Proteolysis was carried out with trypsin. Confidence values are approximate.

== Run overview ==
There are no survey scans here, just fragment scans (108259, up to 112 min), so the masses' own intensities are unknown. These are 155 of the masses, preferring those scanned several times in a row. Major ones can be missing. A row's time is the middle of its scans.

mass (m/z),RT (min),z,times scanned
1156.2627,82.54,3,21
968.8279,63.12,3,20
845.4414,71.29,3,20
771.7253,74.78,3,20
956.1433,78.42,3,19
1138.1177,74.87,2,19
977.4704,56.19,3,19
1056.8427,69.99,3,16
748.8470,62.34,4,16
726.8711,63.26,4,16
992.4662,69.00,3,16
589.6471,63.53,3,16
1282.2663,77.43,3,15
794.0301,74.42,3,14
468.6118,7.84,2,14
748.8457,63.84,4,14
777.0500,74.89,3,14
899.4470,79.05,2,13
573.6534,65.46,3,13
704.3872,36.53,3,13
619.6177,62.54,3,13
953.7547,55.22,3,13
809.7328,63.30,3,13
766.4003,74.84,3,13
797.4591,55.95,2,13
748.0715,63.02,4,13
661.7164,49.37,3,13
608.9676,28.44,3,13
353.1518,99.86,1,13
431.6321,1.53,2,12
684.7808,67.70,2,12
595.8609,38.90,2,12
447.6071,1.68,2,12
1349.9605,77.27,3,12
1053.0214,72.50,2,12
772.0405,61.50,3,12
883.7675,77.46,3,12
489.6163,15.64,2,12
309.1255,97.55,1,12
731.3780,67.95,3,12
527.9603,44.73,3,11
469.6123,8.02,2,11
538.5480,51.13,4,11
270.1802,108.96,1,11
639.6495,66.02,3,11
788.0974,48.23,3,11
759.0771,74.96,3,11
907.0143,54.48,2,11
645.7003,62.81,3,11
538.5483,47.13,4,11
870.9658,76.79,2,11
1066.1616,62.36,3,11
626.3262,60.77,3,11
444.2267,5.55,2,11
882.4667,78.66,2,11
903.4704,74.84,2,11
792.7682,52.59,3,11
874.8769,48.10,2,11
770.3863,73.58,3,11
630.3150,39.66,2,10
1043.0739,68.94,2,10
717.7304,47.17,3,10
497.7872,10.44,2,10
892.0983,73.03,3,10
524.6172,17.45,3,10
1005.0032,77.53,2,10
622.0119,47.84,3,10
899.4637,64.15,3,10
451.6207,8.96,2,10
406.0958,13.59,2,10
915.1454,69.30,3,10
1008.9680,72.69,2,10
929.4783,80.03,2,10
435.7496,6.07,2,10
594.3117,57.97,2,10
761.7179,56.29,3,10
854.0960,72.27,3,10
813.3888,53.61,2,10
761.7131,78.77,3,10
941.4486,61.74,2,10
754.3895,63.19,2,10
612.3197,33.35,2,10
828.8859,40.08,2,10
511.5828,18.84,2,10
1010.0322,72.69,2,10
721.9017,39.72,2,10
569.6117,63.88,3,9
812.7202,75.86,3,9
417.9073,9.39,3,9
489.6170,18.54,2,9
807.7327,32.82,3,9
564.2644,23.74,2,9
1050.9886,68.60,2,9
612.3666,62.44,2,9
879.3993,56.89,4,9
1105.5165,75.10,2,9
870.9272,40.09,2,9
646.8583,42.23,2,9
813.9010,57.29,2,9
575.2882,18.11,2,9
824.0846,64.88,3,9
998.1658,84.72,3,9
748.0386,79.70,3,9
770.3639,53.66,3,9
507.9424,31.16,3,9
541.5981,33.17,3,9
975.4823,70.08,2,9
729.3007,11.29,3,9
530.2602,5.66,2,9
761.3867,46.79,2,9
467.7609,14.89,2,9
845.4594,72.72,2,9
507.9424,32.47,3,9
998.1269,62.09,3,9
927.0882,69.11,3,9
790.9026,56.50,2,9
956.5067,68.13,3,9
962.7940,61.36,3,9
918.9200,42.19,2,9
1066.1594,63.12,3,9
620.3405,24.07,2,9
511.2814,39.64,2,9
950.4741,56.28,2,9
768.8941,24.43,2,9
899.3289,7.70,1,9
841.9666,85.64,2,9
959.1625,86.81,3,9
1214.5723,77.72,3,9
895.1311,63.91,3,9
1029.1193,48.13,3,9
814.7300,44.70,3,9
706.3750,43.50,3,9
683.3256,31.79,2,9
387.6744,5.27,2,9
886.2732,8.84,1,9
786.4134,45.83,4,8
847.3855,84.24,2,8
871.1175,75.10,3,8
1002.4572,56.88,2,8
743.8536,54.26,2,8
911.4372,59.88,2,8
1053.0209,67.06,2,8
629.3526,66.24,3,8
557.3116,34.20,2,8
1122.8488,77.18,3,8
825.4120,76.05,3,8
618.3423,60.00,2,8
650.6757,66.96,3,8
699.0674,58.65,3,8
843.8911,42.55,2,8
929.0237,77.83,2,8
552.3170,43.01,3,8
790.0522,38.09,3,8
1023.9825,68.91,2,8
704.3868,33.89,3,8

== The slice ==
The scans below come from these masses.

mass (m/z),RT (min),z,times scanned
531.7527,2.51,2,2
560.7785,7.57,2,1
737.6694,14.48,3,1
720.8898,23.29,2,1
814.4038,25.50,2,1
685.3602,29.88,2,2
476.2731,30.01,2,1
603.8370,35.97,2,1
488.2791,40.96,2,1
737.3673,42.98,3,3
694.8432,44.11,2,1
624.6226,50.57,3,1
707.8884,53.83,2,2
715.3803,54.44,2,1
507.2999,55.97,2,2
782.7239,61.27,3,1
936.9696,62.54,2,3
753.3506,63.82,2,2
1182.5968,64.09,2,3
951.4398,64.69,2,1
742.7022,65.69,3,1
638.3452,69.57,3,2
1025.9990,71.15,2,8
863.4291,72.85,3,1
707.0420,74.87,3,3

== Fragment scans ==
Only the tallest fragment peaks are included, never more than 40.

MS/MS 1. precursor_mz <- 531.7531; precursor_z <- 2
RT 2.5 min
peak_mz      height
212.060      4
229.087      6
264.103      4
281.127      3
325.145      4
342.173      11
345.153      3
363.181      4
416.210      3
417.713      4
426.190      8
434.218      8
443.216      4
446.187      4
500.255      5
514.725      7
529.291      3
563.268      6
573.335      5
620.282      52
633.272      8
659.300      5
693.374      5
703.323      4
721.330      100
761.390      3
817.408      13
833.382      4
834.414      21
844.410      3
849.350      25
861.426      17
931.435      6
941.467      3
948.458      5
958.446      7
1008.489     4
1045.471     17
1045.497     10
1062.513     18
Assignments: y3 (363.18), y4 (434.22), y5 (563.27), y6 (620.28), y7 (721.33), y8 (834.41), y8++ (417.71), y9 (948.46), b2 (229.09), b3 (342.17), b4 (443.22), b5 (500.26), y4-H2O (416.21), y7-H2O (703.32), y8-NH3 (817.41), y9-NH3 (931.44), b3-NH3 (325.15), b4-NH3 (426.19)
Proposed peptide: NNITGEASEK
Probability: 99%
Runners-up: none close

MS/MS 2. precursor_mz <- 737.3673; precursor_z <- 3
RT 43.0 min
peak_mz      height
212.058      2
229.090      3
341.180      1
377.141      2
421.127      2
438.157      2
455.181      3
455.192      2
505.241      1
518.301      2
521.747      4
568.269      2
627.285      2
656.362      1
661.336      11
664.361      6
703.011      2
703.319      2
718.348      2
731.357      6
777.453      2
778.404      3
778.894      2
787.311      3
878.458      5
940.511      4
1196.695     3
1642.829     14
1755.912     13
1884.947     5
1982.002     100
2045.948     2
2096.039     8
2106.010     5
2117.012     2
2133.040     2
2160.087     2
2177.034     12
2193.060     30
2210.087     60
Assignments: y5 (664.36), y6 (777.45), y7 (940.51), y9 (1196.70), y10++ (656.36), y12++ (778.40), y13 (1642.83), y14 (1755.91), y14++ (878.46), y15 (1884.95), y16 (1982.00), y16+++ (661.34), y17 (2096.04), b2 (229.09), b4 (455.19), b5 (568.27), b4-NH3 (438.16), b11-NH3++ (627.29), b17-H2O (2045.95), parent-H2O+++ (731.36), parent (2210.09)
Proposed peptide: NNPEISDEDKKYIFEQLK
Probability: 99%
Runners-up: none close

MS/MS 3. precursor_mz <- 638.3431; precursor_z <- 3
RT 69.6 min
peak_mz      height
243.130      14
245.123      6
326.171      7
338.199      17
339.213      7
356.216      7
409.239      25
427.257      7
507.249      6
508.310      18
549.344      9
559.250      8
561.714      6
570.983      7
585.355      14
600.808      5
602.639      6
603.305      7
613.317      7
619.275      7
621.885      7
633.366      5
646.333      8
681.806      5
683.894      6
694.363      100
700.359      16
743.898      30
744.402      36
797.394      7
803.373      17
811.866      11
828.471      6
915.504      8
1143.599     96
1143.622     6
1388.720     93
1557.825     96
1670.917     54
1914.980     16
Assignments: y5 (585.36), y7 (828.47), y8 (915.50), y10 (1143.60), y12++ (694.36), y13++ (743.90), y14 (1557.83), y15 (1670.92), b2 (243.13), b3 (356.22), b4 (427.26), b3-H2O (338.20), b4-H2O (409.24), b5-H2O (508.31), internal PEV (326.17), internal PMSKD (559.25), y13++ isotope (744.40)
Proposed peptide: ELLAVPFPMSKDPEVLK
Probability: 99%
Runners-up: none close

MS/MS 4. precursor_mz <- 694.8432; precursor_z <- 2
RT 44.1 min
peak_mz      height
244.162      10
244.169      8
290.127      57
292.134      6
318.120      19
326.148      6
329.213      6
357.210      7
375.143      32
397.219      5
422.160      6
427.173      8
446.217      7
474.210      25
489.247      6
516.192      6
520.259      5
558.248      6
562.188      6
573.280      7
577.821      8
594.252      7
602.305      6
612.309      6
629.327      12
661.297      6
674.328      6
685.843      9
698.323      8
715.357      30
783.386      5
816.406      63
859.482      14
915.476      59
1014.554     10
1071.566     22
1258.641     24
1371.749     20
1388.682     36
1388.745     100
Assignments: y7 (715.36), y8 (816.41), y9 (915.48), y10 (1014.55), y11 (1071.57), y12++ (629.33), b2 (318.12), b3 (375.14), b4 (474.21), b5 (573.28), b6 (674.33), y7-NH3 (698.32), a2 (290.13), a4 (446.22), parent-H2O++ (685.84), parent (1388.68), internal GVVT (357.21)
Proposed peptide: MWGVVTPEEAAAK
Probability: 99%
Runners-up: none close

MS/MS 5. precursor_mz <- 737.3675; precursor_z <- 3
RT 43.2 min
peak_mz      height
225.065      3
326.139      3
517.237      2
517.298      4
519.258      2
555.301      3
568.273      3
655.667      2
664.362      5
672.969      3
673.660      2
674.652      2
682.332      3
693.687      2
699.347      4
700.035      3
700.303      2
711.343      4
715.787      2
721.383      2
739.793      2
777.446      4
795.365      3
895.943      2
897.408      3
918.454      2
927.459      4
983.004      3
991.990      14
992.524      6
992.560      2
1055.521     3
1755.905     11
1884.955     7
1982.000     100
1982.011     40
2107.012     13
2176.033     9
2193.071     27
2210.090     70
Same precursor as scan 2 and at about the same time. Shared peaks include that scan's b5, y5, y6, y14, y15 and y16.
Assignments: y4 (517.30), y5 (664.36), y6 (777.45), y14 (1755.91), y15 (1884.96), y16 (1982.01), b5 (568.27), y16-NH3++ (983.00), parent (2210.09)
Proposed peptide: NNPEISDEDKKYIFEQLK
Probability: 90%
Runners-up: none close

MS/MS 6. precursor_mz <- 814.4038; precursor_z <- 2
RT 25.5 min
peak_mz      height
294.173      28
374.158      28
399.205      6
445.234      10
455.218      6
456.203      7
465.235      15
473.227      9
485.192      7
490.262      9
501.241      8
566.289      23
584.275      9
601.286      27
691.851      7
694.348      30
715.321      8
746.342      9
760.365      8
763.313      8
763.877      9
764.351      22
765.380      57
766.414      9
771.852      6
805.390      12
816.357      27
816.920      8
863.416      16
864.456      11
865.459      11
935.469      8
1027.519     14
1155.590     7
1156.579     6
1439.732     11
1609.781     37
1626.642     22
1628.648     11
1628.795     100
Assignments: y4 (465.24), y5 (566.29), y6 (694.35), y7 (765.38), y8 (864.46), y9 (1027.52), y10 (1155.59), y12++ (691.85), y13 (1439.73), y14++ (763.88), b4 (374.16), b5 (473.23), b6 (601.29), b7 (764.35), b8 (863.42), b5-H2O (455.22), b5-NH3 (456.20), b6-NH3 (584.28), b7-H2O (746.34), a5 (445.23), parent-H2O++ (805.39), internal VQYV (490.26), y8 isotope (865.46)
Proposed peptide: TSGQVQYVAQTGNFK
Probability: 99%
Runners-up: none close

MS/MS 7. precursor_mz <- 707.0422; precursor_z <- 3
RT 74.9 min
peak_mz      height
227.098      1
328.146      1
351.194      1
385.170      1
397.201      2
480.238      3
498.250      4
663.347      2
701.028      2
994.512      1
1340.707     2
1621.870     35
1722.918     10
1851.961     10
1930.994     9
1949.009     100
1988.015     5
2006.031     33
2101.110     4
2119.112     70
Assignments: y11 (1340.71), y14 (1621.87), y15 (1722.92), y16 (1851.96), y17 (1949.01), y18 (2006.03), b5 (498.25), y17-H2O (1930.99), y18-H2O (1988.02), y18-H2O++ (994.51), parent (2119.11), internal GPET (385.17)
Proposed peptide: LGPETPLAMDRFPYLALSK
Probability: 90%
Runners-up: none close

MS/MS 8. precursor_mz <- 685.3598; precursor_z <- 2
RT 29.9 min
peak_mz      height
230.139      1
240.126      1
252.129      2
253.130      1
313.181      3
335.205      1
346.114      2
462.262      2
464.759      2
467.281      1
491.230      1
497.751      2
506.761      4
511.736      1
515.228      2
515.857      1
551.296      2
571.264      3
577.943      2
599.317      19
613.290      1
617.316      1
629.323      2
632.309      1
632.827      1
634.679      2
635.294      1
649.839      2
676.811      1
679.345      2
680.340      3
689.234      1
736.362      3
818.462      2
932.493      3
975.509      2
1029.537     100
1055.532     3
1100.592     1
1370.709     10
Assignments: y7 (679.35), y8 (736.36), y10 (932.49), y11 (1029.54), y13++ (599.32), y14++ (649.84), y11-NH3++ (506.76), b3-H2O (252.13)
Proposed peptide: ATPAPPVGPALGQHG
Probability: 99%
Runners-up: none close

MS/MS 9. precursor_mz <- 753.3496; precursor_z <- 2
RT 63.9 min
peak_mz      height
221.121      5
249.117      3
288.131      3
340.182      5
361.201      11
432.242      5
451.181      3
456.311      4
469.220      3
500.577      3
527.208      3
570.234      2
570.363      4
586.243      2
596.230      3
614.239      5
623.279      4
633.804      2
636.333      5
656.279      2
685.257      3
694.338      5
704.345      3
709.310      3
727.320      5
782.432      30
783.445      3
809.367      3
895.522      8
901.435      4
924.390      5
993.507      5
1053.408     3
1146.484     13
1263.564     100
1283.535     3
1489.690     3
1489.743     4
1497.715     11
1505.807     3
Assignments: y4 (432.24), y6 (694.34), y7 (809.37), y8 (924.39), y11 (1263.56), b3 (340.18), y11-H2O++ (623.28), internal PELDD (570.23)
Proposed peptide: ELPELDDDFAKDV
Probability: 99%
Runners-up: none close

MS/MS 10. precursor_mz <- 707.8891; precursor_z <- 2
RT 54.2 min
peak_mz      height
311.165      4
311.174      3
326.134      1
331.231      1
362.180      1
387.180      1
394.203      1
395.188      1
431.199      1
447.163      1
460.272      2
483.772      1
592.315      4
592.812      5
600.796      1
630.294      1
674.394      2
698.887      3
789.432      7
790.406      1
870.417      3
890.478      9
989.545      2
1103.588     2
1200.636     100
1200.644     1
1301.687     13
Assignments: y3 (331.23), y4 (460.27), y7 (789.43), y8 (890.48), y9 (989.55), y10 (1103.59), y11 (1200.64), y12 (1301.69), y11-NH3++ (592.32), parent-H2O++ (698.89), y11-NH3++ isotope (592.81)
Proposed peptide: LTPNVTDITEIAK
Probability: 99%
Runners-up: none close

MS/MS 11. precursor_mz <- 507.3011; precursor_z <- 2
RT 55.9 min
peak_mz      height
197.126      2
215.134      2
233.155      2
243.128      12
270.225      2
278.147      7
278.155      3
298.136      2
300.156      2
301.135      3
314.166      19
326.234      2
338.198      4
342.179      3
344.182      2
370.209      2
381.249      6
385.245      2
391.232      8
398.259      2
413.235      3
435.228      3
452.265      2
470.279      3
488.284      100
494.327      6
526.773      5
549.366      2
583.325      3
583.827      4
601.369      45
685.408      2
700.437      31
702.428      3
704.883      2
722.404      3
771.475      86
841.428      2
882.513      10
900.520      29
Assignments: y2 (278.16), y3 (391.23), y4 (488.28), y5 (601.37), y6 (700.44), y7 (771.48), y8 (900.52), b2 (243.13), b3 (314.17), b4 (413.24), y4-H2O (470.28), y8-H2O (882.51), a2 (215.13), internal PLM (342.18), internal AVLP (381.25)
Proposed peptide: LEAVLPLMK
Probability: 99%
Runners-up: none close

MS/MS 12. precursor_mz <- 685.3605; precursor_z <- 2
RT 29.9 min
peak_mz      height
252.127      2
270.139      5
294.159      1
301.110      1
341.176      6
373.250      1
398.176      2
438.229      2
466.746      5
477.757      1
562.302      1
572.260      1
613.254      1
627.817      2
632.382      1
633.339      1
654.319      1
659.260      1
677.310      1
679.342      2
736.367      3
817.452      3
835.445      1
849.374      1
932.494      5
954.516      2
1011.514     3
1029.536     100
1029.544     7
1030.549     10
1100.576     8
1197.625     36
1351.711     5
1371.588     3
Same precursor as scan 8 and at about the same time. Recurring here: that scan's y7, y8, y10 and y11.
Assignments: y4 (398.18), y7 (679.34), y8 (736.37), y9 (835.45), y10 (932.49), y10++ (466.75), y11 (1029.54), y12 (1100.58), y13 (1197.63), b3 (270.14), b4 (341.18), b5 (438.23), b3-H2O (252.13), b11-H2O (954.52)
Proposed peptide: ATPAPPVGPALGQHG
Probability: 99%
Runners-up: none close

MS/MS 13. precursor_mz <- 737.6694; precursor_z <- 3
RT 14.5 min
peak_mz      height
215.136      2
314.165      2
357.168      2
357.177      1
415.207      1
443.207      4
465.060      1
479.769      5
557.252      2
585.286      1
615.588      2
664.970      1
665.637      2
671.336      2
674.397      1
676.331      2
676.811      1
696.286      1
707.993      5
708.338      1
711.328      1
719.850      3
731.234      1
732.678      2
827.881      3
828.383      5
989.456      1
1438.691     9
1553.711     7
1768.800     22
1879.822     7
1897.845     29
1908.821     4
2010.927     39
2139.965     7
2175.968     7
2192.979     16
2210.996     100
Assignments: y7++ (479.77), y10++ (676.33), y11 (1438.69), y11++ (719.85), y12 (1553.71), y13++ (827.88), y14 (1768.80), y15 (1897.85), y16 (2010.93), y17 (2139.97), b3 (314.17), b4 (443.21), b5 (557.25), y11-NH3++ (711.33), y15-H2O (1879.82), b12-H2O++ (696.29), parent (2211.00), internal IEN (357.18), y13++ isotope (828.38)
Proposed peptide: AEIENTDSDYDREKLQER
Probability: 99%
Runners-up: none close

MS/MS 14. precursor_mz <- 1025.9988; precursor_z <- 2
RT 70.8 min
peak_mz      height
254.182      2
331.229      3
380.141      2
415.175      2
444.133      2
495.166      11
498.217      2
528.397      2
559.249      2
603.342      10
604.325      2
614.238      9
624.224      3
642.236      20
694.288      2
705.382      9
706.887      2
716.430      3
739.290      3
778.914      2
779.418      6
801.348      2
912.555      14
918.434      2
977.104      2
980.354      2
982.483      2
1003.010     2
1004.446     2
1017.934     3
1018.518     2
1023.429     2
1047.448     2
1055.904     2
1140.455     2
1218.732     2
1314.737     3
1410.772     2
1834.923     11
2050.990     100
Assignments: y3 (331.23), y6 (603.34), y7 (716.43), y9 (912.56), y14++ (705.38), y15++ (778.91), y17 (1834.92), y18++ (982.48), b3 (380.14), b4 (495.17), b5 (642.24), b6 (739.29), b5-H2O (624.22), a5 (614.24), parent (2050.99), internal PGDDI (498.22)
Proposed peptide: SEYDFPGDDIPVIQGSALK
Probability: 99%
Runners-up: none close

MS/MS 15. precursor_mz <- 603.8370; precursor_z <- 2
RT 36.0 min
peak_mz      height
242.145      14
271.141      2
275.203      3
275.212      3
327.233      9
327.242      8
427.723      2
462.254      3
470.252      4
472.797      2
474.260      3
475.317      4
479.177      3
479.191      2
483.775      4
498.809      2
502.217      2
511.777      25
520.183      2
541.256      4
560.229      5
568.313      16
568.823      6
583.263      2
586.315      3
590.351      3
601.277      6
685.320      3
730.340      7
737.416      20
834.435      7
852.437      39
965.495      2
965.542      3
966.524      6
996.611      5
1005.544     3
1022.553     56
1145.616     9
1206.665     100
Assignments: y2 (275.21), y4 (475.32), y5 (590.35), y6 (737.42), y7 (852.44), y8 (965.54), y9 (1022.55), y9++ (511.78), y10++ (568.31), b3 (242.15), b5 (470.25), y7-H2O (834.44), y8-H2O++ (474.26), y9-NH3 (1005.54), parent (1206.67), internal DFDT (479.18)
Proposed peptide: ALGLDFDTVKK
Probability: 99%
Runners-up: none close

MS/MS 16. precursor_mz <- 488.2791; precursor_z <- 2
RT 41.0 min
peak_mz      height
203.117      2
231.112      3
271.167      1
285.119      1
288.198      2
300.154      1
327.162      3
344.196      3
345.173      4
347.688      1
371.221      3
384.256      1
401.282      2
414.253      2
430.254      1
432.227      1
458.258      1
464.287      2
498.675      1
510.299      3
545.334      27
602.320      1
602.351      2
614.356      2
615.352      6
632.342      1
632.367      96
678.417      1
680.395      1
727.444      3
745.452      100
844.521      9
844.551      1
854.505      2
Assignments: y2 (288.20), y3 (401.28), y5 (545.33), y6 (632.37), y7 (745.45), y8 (844.52), b2 (231.11), b3 (344.20), y3-NH3 (384.26), y6-H2O (614.36), y6-NH3 (615.35), y7-H2O (727.44), y8-NH3++ (414.25), a2 (203.12), internal ISGS (345.17)
Proposed peptide: MVISGSLLR
Probability: 99%
Runners-up: none close

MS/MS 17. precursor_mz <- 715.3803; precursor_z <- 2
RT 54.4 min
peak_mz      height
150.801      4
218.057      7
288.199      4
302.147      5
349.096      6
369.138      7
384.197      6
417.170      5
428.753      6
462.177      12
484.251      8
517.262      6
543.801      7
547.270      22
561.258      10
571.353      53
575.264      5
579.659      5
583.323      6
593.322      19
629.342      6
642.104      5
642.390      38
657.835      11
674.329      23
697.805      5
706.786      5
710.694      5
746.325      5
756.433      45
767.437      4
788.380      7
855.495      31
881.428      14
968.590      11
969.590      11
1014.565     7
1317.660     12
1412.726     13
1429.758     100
Assignments: y2 (288.20), y5 (571.35), y6 (642.39), y7 (756.43), y8 (855.50), y9 (968.59), y11++ (593.32), b3 (302.15), b4 (462.18), b5 (575.26), b6 (674.33), b7 (788.38), a5 (547.27), parent (1429.76), internal GC(cam) (218.06), internal MGC(cam) (349.10), y9 isotope (969.59)
Proposed peptide: LMGC(cam)LVNAPSVIR
Probability: 99%
Runners-up: none close

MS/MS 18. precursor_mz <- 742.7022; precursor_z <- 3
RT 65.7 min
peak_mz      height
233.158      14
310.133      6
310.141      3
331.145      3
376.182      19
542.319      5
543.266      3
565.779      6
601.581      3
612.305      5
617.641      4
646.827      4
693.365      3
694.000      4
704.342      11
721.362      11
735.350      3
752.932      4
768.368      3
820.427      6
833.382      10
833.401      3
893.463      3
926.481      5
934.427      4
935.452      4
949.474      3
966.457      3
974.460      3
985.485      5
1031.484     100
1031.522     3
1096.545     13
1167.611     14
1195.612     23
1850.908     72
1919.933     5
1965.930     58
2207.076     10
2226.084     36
Assignments: nothing assigned
Proposed peptide: no peptide assigned

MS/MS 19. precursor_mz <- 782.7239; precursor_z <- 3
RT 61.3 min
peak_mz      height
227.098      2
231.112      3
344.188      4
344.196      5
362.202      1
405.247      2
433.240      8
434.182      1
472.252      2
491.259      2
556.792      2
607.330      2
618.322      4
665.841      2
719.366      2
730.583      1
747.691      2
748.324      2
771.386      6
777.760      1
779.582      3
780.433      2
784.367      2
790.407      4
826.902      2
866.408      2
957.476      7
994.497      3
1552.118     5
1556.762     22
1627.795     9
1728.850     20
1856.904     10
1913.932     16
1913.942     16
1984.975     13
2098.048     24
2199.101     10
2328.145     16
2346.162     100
Assignments: y11++ (665.84), y13 (1556.76), y14 (1627.80), y15 (1728.85), y16 (1856.90), y17 (1913.94), y17++ (957.48), y18 (1984.98), y19 (2098.05), y20 (2199.10), b3 (362.20), b4 (433.24), b6 (618.32), b7 (719.37), b8 (790.41), b2-H2O (231.11), b3-H2O (344.20), b5-H2O (472.25), a4 (405.25), parent (2346.16)
Proposed peptide: FTLAGQTAPEMSPDDRLILDR
Probability: 90%
Runners-up: none close

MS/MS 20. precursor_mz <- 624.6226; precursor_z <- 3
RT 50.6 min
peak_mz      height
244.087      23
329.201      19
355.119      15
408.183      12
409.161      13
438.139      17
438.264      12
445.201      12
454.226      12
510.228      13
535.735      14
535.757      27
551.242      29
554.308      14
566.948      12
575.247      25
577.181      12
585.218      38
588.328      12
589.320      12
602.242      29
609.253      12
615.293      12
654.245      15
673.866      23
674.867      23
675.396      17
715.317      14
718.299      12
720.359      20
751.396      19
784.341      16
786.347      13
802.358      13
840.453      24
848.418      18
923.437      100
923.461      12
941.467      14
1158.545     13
Assignments: y5 (588.33), y6 (751.40), y8 (923.44), y9++ (535.76), b6 (602.24), b7 (715.32), b8 (802.36), y7-H2O (848.42), b6-NH3 (585.22), b8-H2O (784.34)
Proposed peptide: TEENGAISFGDYELAQK
Probability: 90%
Runners-up: none close

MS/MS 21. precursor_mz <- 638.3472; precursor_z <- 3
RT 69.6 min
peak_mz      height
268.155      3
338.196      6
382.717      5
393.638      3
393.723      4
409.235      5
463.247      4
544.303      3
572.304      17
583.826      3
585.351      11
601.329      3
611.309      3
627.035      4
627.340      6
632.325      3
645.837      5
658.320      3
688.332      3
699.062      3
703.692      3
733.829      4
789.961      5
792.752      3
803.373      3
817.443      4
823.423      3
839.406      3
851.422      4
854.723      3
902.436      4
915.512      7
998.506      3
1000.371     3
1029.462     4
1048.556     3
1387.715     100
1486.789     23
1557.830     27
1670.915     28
Same precursor as scan 3 and at about the same time. Shared peaks include scan 3's y5, y8, y14 and y15.
Assignments: y5 (585.35), y8 (915.51), y10++ (572.30), y11++ (645.84), y12 (1387.72), y13 (1486.79), y14 (1557.83), y15 (1670.92), b4-H2O (409.24)
Proposed peptide: ELLAVPFPMSKDPEVLK
Probability: 99%
Runners-up: none close

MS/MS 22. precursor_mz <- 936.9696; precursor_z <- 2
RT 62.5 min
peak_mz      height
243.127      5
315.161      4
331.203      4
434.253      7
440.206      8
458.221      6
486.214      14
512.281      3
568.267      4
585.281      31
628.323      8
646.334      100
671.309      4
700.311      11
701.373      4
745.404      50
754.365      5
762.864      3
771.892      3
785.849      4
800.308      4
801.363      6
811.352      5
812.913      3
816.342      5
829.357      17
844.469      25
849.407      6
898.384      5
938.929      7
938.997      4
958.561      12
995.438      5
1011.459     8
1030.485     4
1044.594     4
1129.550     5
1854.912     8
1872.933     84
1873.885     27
Assignments: y4 (434.25), y6 (646.33), y7 (745.40), y8 (844.47), y10 (1044.59), b5 (486.21), b6 (585.28), b7 (700.31), b8 (829.36), y6-H2O (628.32), b8-H2O (811.35), b9-H2O (898.38), b10-H2O (1011.46), a5 (458.22), parent (1872.93)
Proposed peptide: AADDLVDESLVVPDSVTK
Probability: 90%
Runners-up: none close

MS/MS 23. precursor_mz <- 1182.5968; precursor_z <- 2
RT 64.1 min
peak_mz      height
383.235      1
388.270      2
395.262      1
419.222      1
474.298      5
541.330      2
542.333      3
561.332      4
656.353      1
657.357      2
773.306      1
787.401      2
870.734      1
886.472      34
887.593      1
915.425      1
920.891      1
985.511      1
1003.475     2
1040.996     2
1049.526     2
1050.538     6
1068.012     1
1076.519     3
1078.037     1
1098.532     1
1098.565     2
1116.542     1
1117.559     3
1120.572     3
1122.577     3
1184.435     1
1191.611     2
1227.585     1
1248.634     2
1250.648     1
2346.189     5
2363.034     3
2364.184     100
Assignments: y4 (474.30), y5 (561.33), y8 (886.47), y9 (1049.53), y10 (1120.57), y11 (1191.61), y12 (1248.63), y20++ (1041.00), y21++ (1076.52), b6 (541.33), b7 (656.35), b8 (787.40), b10 (1003.48), b11 (1116.54), y6-H2O (657.36), y21-NH3++ (1068.01), b11-H2O (1098.57), parent (2364.18)
Proposed peptide: VIAGSIDMDTIGAAYPNNSSVIR
Probability: 99%
Runners-up: none close

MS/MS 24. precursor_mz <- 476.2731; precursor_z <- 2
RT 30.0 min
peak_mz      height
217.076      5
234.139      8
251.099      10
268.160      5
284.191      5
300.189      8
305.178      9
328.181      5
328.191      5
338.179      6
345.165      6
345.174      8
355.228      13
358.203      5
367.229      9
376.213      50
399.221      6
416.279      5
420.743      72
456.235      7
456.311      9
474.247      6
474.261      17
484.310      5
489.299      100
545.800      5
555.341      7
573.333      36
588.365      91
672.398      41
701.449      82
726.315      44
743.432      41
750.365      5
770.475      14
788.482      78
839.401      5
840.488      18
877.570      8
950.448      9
Assignments: y2 (234.14), y3 (305.18), y4 (376.21), y5 (489.30), y6 (588.37), y7 (701.45), y8 (788.48), b2 (251.10), y4-H2O (358.20), y8-H2O (770.48), internal VLA (284.19), internal SLV (300.19), internal VLAA (355.23)
Proposed peptide: YSLVLAASK
Probability: 99%
Runners-up: none close

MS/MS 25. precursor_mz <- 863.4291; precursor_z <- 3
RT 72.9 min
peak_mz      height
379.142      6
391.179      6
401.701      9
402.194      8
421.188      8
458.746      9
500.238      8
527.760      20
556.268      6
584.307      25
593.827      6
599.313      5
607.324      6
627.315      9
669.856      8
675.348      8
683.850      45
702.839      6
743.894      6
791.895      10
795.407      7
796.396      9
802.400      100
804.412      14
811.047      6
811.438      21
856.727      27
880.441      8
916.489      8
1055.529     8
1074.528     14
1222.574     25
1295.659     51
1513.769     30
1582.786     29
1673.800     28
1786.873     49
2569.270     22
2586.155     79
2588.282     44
Assignments: y8 (802.40), y8++ (401.70), y11 (1222.57), y15++ (796.40), b6 (556.27), b7 (627.32), b9 (811.44), b12++ (527.76), b13++ (584.31), b14 (1295.66), b15++ (683.85), b16 (1513.77), b17 (1673.80), b18 (1786.87), y13-NH3++ (702.84), b15-NH3++ (675.35), b22-NH3++ (1055.53), parent (2588.28), internal AFC(cam) (379.14), internal FC(cam)I (421.19)
Proposed peptide: RAADAAAAIGEGLQAFC(cam)IPGSVADTR
Probability: 90%
Runners-up: none close

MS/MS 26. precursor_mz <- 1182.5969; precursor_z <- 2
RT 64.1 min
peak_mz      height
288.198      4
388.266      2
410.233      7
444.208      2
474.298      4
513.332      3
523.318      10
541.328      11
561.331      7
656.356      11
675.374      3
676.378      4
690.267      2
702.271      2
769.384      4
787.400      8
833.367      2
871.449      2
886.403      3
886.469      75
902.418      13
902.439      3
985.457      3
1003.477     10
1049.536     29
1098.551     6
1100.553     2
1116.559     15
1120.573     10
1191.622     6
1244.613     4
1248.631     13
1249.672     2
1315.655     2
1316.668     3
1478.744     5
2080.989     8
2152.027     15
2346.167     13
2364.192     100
The same precursor as scan 23 and at about the same time. Recurring here: that scan's b11, y4, y5, y8, y9, y10, y11 and y12.
Assignments: y2 (288.20), y4 (474.30), y5 (561.33), y6 (675.37), y8 (886.47), y9 (1049.54), y10 (1120.57), y11 (1191.62), y12 (1248.63), y20 (2080.99), y21 (2152.03), b6 (541.33), b7 (656.36), b8 (787.40), b9 (902.44), b10 (1003.48), b11 (1116.56), b13 (1244.61), b14 (1315.66), b15 (1478.74), b5-H2O (410.23), b6-H2O (523.32), b8-H2O (769.38), b10-H2O (985.46), b11-H2O (1098.55), parent (2364.19), b14 isotope (1316.67)
Proposed peptide: VIAGSIDMDTIGAAYPNNSSVIR
Probability: 99%
Runners-up: none close

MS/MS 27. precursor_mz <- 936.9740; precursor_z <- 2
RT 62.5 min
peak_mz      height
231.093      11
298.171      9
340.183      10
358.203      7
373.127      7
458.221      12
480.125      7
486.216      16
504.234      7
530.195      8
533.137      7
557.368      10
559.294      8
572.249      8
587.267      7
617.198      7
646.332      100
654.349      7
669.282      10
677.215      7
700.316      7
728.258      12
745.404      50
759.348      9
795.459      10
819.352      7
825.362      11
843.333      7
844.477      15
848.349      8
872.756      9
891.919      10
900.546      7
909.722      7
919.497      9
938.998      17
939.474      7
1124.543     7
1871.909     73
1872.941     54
Same precursor as scan 22 and at about the same time. Recurring here: scan 22's b5, b7, y6, y7 and y8.
Assignments: y6 (646.33), y7 (745.40), y8 (844.48), b4 (373.13), b5 (486.22), b7 (700.32), a5 (458.22), parent (1872.94)
Proposed peptide: AADDLVDESLVVPDSVTK
Probability: 90%
Runners-up: none close

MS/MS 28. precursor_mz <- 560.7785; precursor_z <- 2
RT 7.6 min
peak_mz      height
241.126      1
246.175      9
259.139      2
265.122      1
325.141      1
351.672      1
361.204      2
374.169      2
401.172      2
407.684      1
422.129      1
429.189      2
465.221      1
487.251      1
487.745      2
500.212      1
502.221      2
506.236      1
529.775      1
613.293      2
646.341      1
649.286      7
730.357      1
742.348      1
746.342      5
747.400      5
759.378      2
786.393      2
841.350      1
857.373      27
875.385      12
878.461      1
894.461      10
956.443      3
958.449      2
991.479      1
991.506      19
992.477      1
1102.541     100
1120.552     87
Assignments: y2 (246.18), y3 (361.20), y5 (646.34), y6 (747.40), y7 (894.46), y8 (991.51), b3 (374.17), b7 (875.39), y6-NH3 (730.36), y8-H2O++ (487.25), y8-NH3++ (487.75), b5-H2O (613.29), b6-H2O (742.35), b7-H2O (857.37), b7-H2O++ (429.19), b8-H2O (956.44), parent (1120.55), internal RED (401.17), internal TRED (502.22), internal PFTRED (746.34)
Proposed peptide: EPFTREDVK
Probability: 98%
Runners-up: none close

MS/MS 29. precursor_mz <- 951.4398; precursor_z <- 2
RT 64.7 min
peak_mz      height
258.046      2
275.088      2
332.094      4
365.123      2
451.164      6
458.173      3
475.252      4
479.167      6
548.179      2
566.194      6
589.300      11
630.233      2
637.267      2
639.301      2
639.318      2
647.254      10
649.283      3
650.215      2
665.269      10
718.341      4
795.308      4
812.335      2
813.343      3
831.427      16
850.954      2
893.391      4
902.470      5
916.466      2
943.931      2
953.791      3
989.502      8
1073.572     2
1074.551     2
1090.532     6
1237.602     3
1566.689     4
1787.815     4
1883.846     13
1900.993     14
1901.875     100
Assignments: y5 (475.25), y6 (589.30), y7 (718.34), y8 (831.43), y9 (902.47), y10 (989.50), y11 (1090.53), y12 (1237.60), y17 (1787.82), b3 (332.09), b4 (479.17), b5 (566.19), b6 (665.27), b7 (812.34), b5-H2O (548.18), b6-H2O (647.25), b7-NH3 (795.31), a6 (637.27), parent (1901.88), internal C(cam)GF (365.12)
Proposed peptide: NC(cam)GFSVFTSALENGGSVR
Probability: 99%
Runners-up: none close

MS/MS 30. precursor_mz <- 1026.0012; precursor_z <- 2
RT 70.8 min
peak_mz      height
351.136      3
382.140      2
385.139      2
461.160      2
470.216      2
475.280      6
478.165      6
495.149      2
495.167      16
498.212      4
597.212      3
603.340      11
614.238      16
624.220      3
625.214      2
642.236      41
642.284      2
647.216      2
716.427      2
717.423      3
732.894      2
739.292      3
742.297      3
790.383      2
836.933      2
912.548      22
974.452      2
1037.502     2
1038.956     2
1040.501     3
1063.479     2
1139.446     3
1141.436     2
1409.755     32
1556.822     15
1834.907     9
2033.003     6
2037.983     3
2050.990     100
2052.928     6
The same precursor as scan 14 and at about the same time. Shared peaks include that scan's b4, b5, b6, y6, y7, y9 and y17.
Assignments: y5 (475.28), y6 (603.34), y7 (716.43), y9 (912.55), y14 (1409.76), y15 (1556.82), y17 (1834.91), b4 (495.17), b5 (642.24), b6 (739.29), b10 (1139.45), b5-H2O (624.22), a5 (614.24), parent (2050.99)
Proposed peptide: SEYDFPGDDIPVIQGSALK
Probability: 90%
Runners-up: none close

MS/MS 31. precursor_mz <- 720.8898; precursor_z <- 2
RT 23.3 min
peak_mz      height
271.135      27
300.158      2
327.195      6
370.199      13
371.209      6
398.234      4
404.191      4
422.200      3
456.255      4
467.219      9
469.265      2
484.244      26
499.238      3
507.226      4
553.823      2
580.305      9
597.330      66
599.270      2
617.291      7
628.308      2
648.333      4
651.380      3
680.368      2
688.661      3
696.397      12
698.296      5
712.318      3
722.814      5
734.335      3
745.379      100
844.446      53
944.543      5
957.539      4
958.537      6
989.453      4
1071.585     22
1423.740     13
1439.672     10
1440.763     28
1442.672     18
Assignments: y7 (648.33), y8 (745.38), y9 (844.45), y10 (957.54), y11 (1071.59), b3 (271.14), b4 (370.20), b5 (484.24), b6 (597.33), b7 (696.40), b5-NH3 (467.22), b6-NH3 (580.31), a5 (456.26), parent (1440.76), internal AVNI (398.23)
Proposed peptide: (cam)-AAAVNIVPNSTGAAK
Probability: 35%
Runners-up: none close

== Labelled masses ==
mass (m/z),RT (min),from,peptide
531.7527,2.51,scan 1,NNITGEASEK
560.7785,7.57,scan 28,EPFTREDVK
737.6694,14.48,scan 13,AEIENTDSDYDREKLQER
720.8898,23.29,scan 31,(cam)-AAAVNIVPNSTGAAK (only a guess)
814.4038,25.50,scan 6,TSGQVQYVAQTGNFK
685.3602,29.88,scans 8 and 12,ATPAPPVGPALGQHG
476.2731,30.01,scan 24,YSLVLAASK
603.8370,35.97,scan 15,ALGLDFDTVKK
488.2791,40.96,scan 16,MVISGSLLR
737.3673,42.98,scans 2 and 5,NNPEISDEDKKYIFEQLK
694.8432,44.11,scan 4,MWGVVTPEEAAAK
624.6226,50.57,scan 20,TEENGAISFGDYELAQK
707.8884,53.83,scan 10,LTPNVTDITEIAK
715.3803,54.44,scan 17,LMGC(cam)LVNAPSVIR
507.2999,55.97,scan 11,LEAVLPLMK
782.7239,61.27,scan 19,FTLAGQTAPEMSPDDRLILDR
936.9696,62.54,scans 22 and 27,AADDLVDESLVVPDSVTK
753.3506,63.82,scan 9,ELPELDDDFAKDV
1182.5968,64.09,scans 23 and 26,VIAGSIDMDTIGAAYPNNSSVIR
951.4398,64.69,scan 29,NC(cam)GFSVFTSALENGGSVR
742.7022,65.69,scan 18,no label
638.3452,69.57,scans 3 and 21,ELLAVPFPMSKDPEVLK
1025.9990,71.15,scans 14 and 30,SEYDFPGDDIPVIQGSALK
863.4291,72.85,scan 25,RAADAAAAIGEGLQAFC(cam)IPGSVADTR
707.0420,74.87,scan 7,LGPETPLAMDRFPYLALSK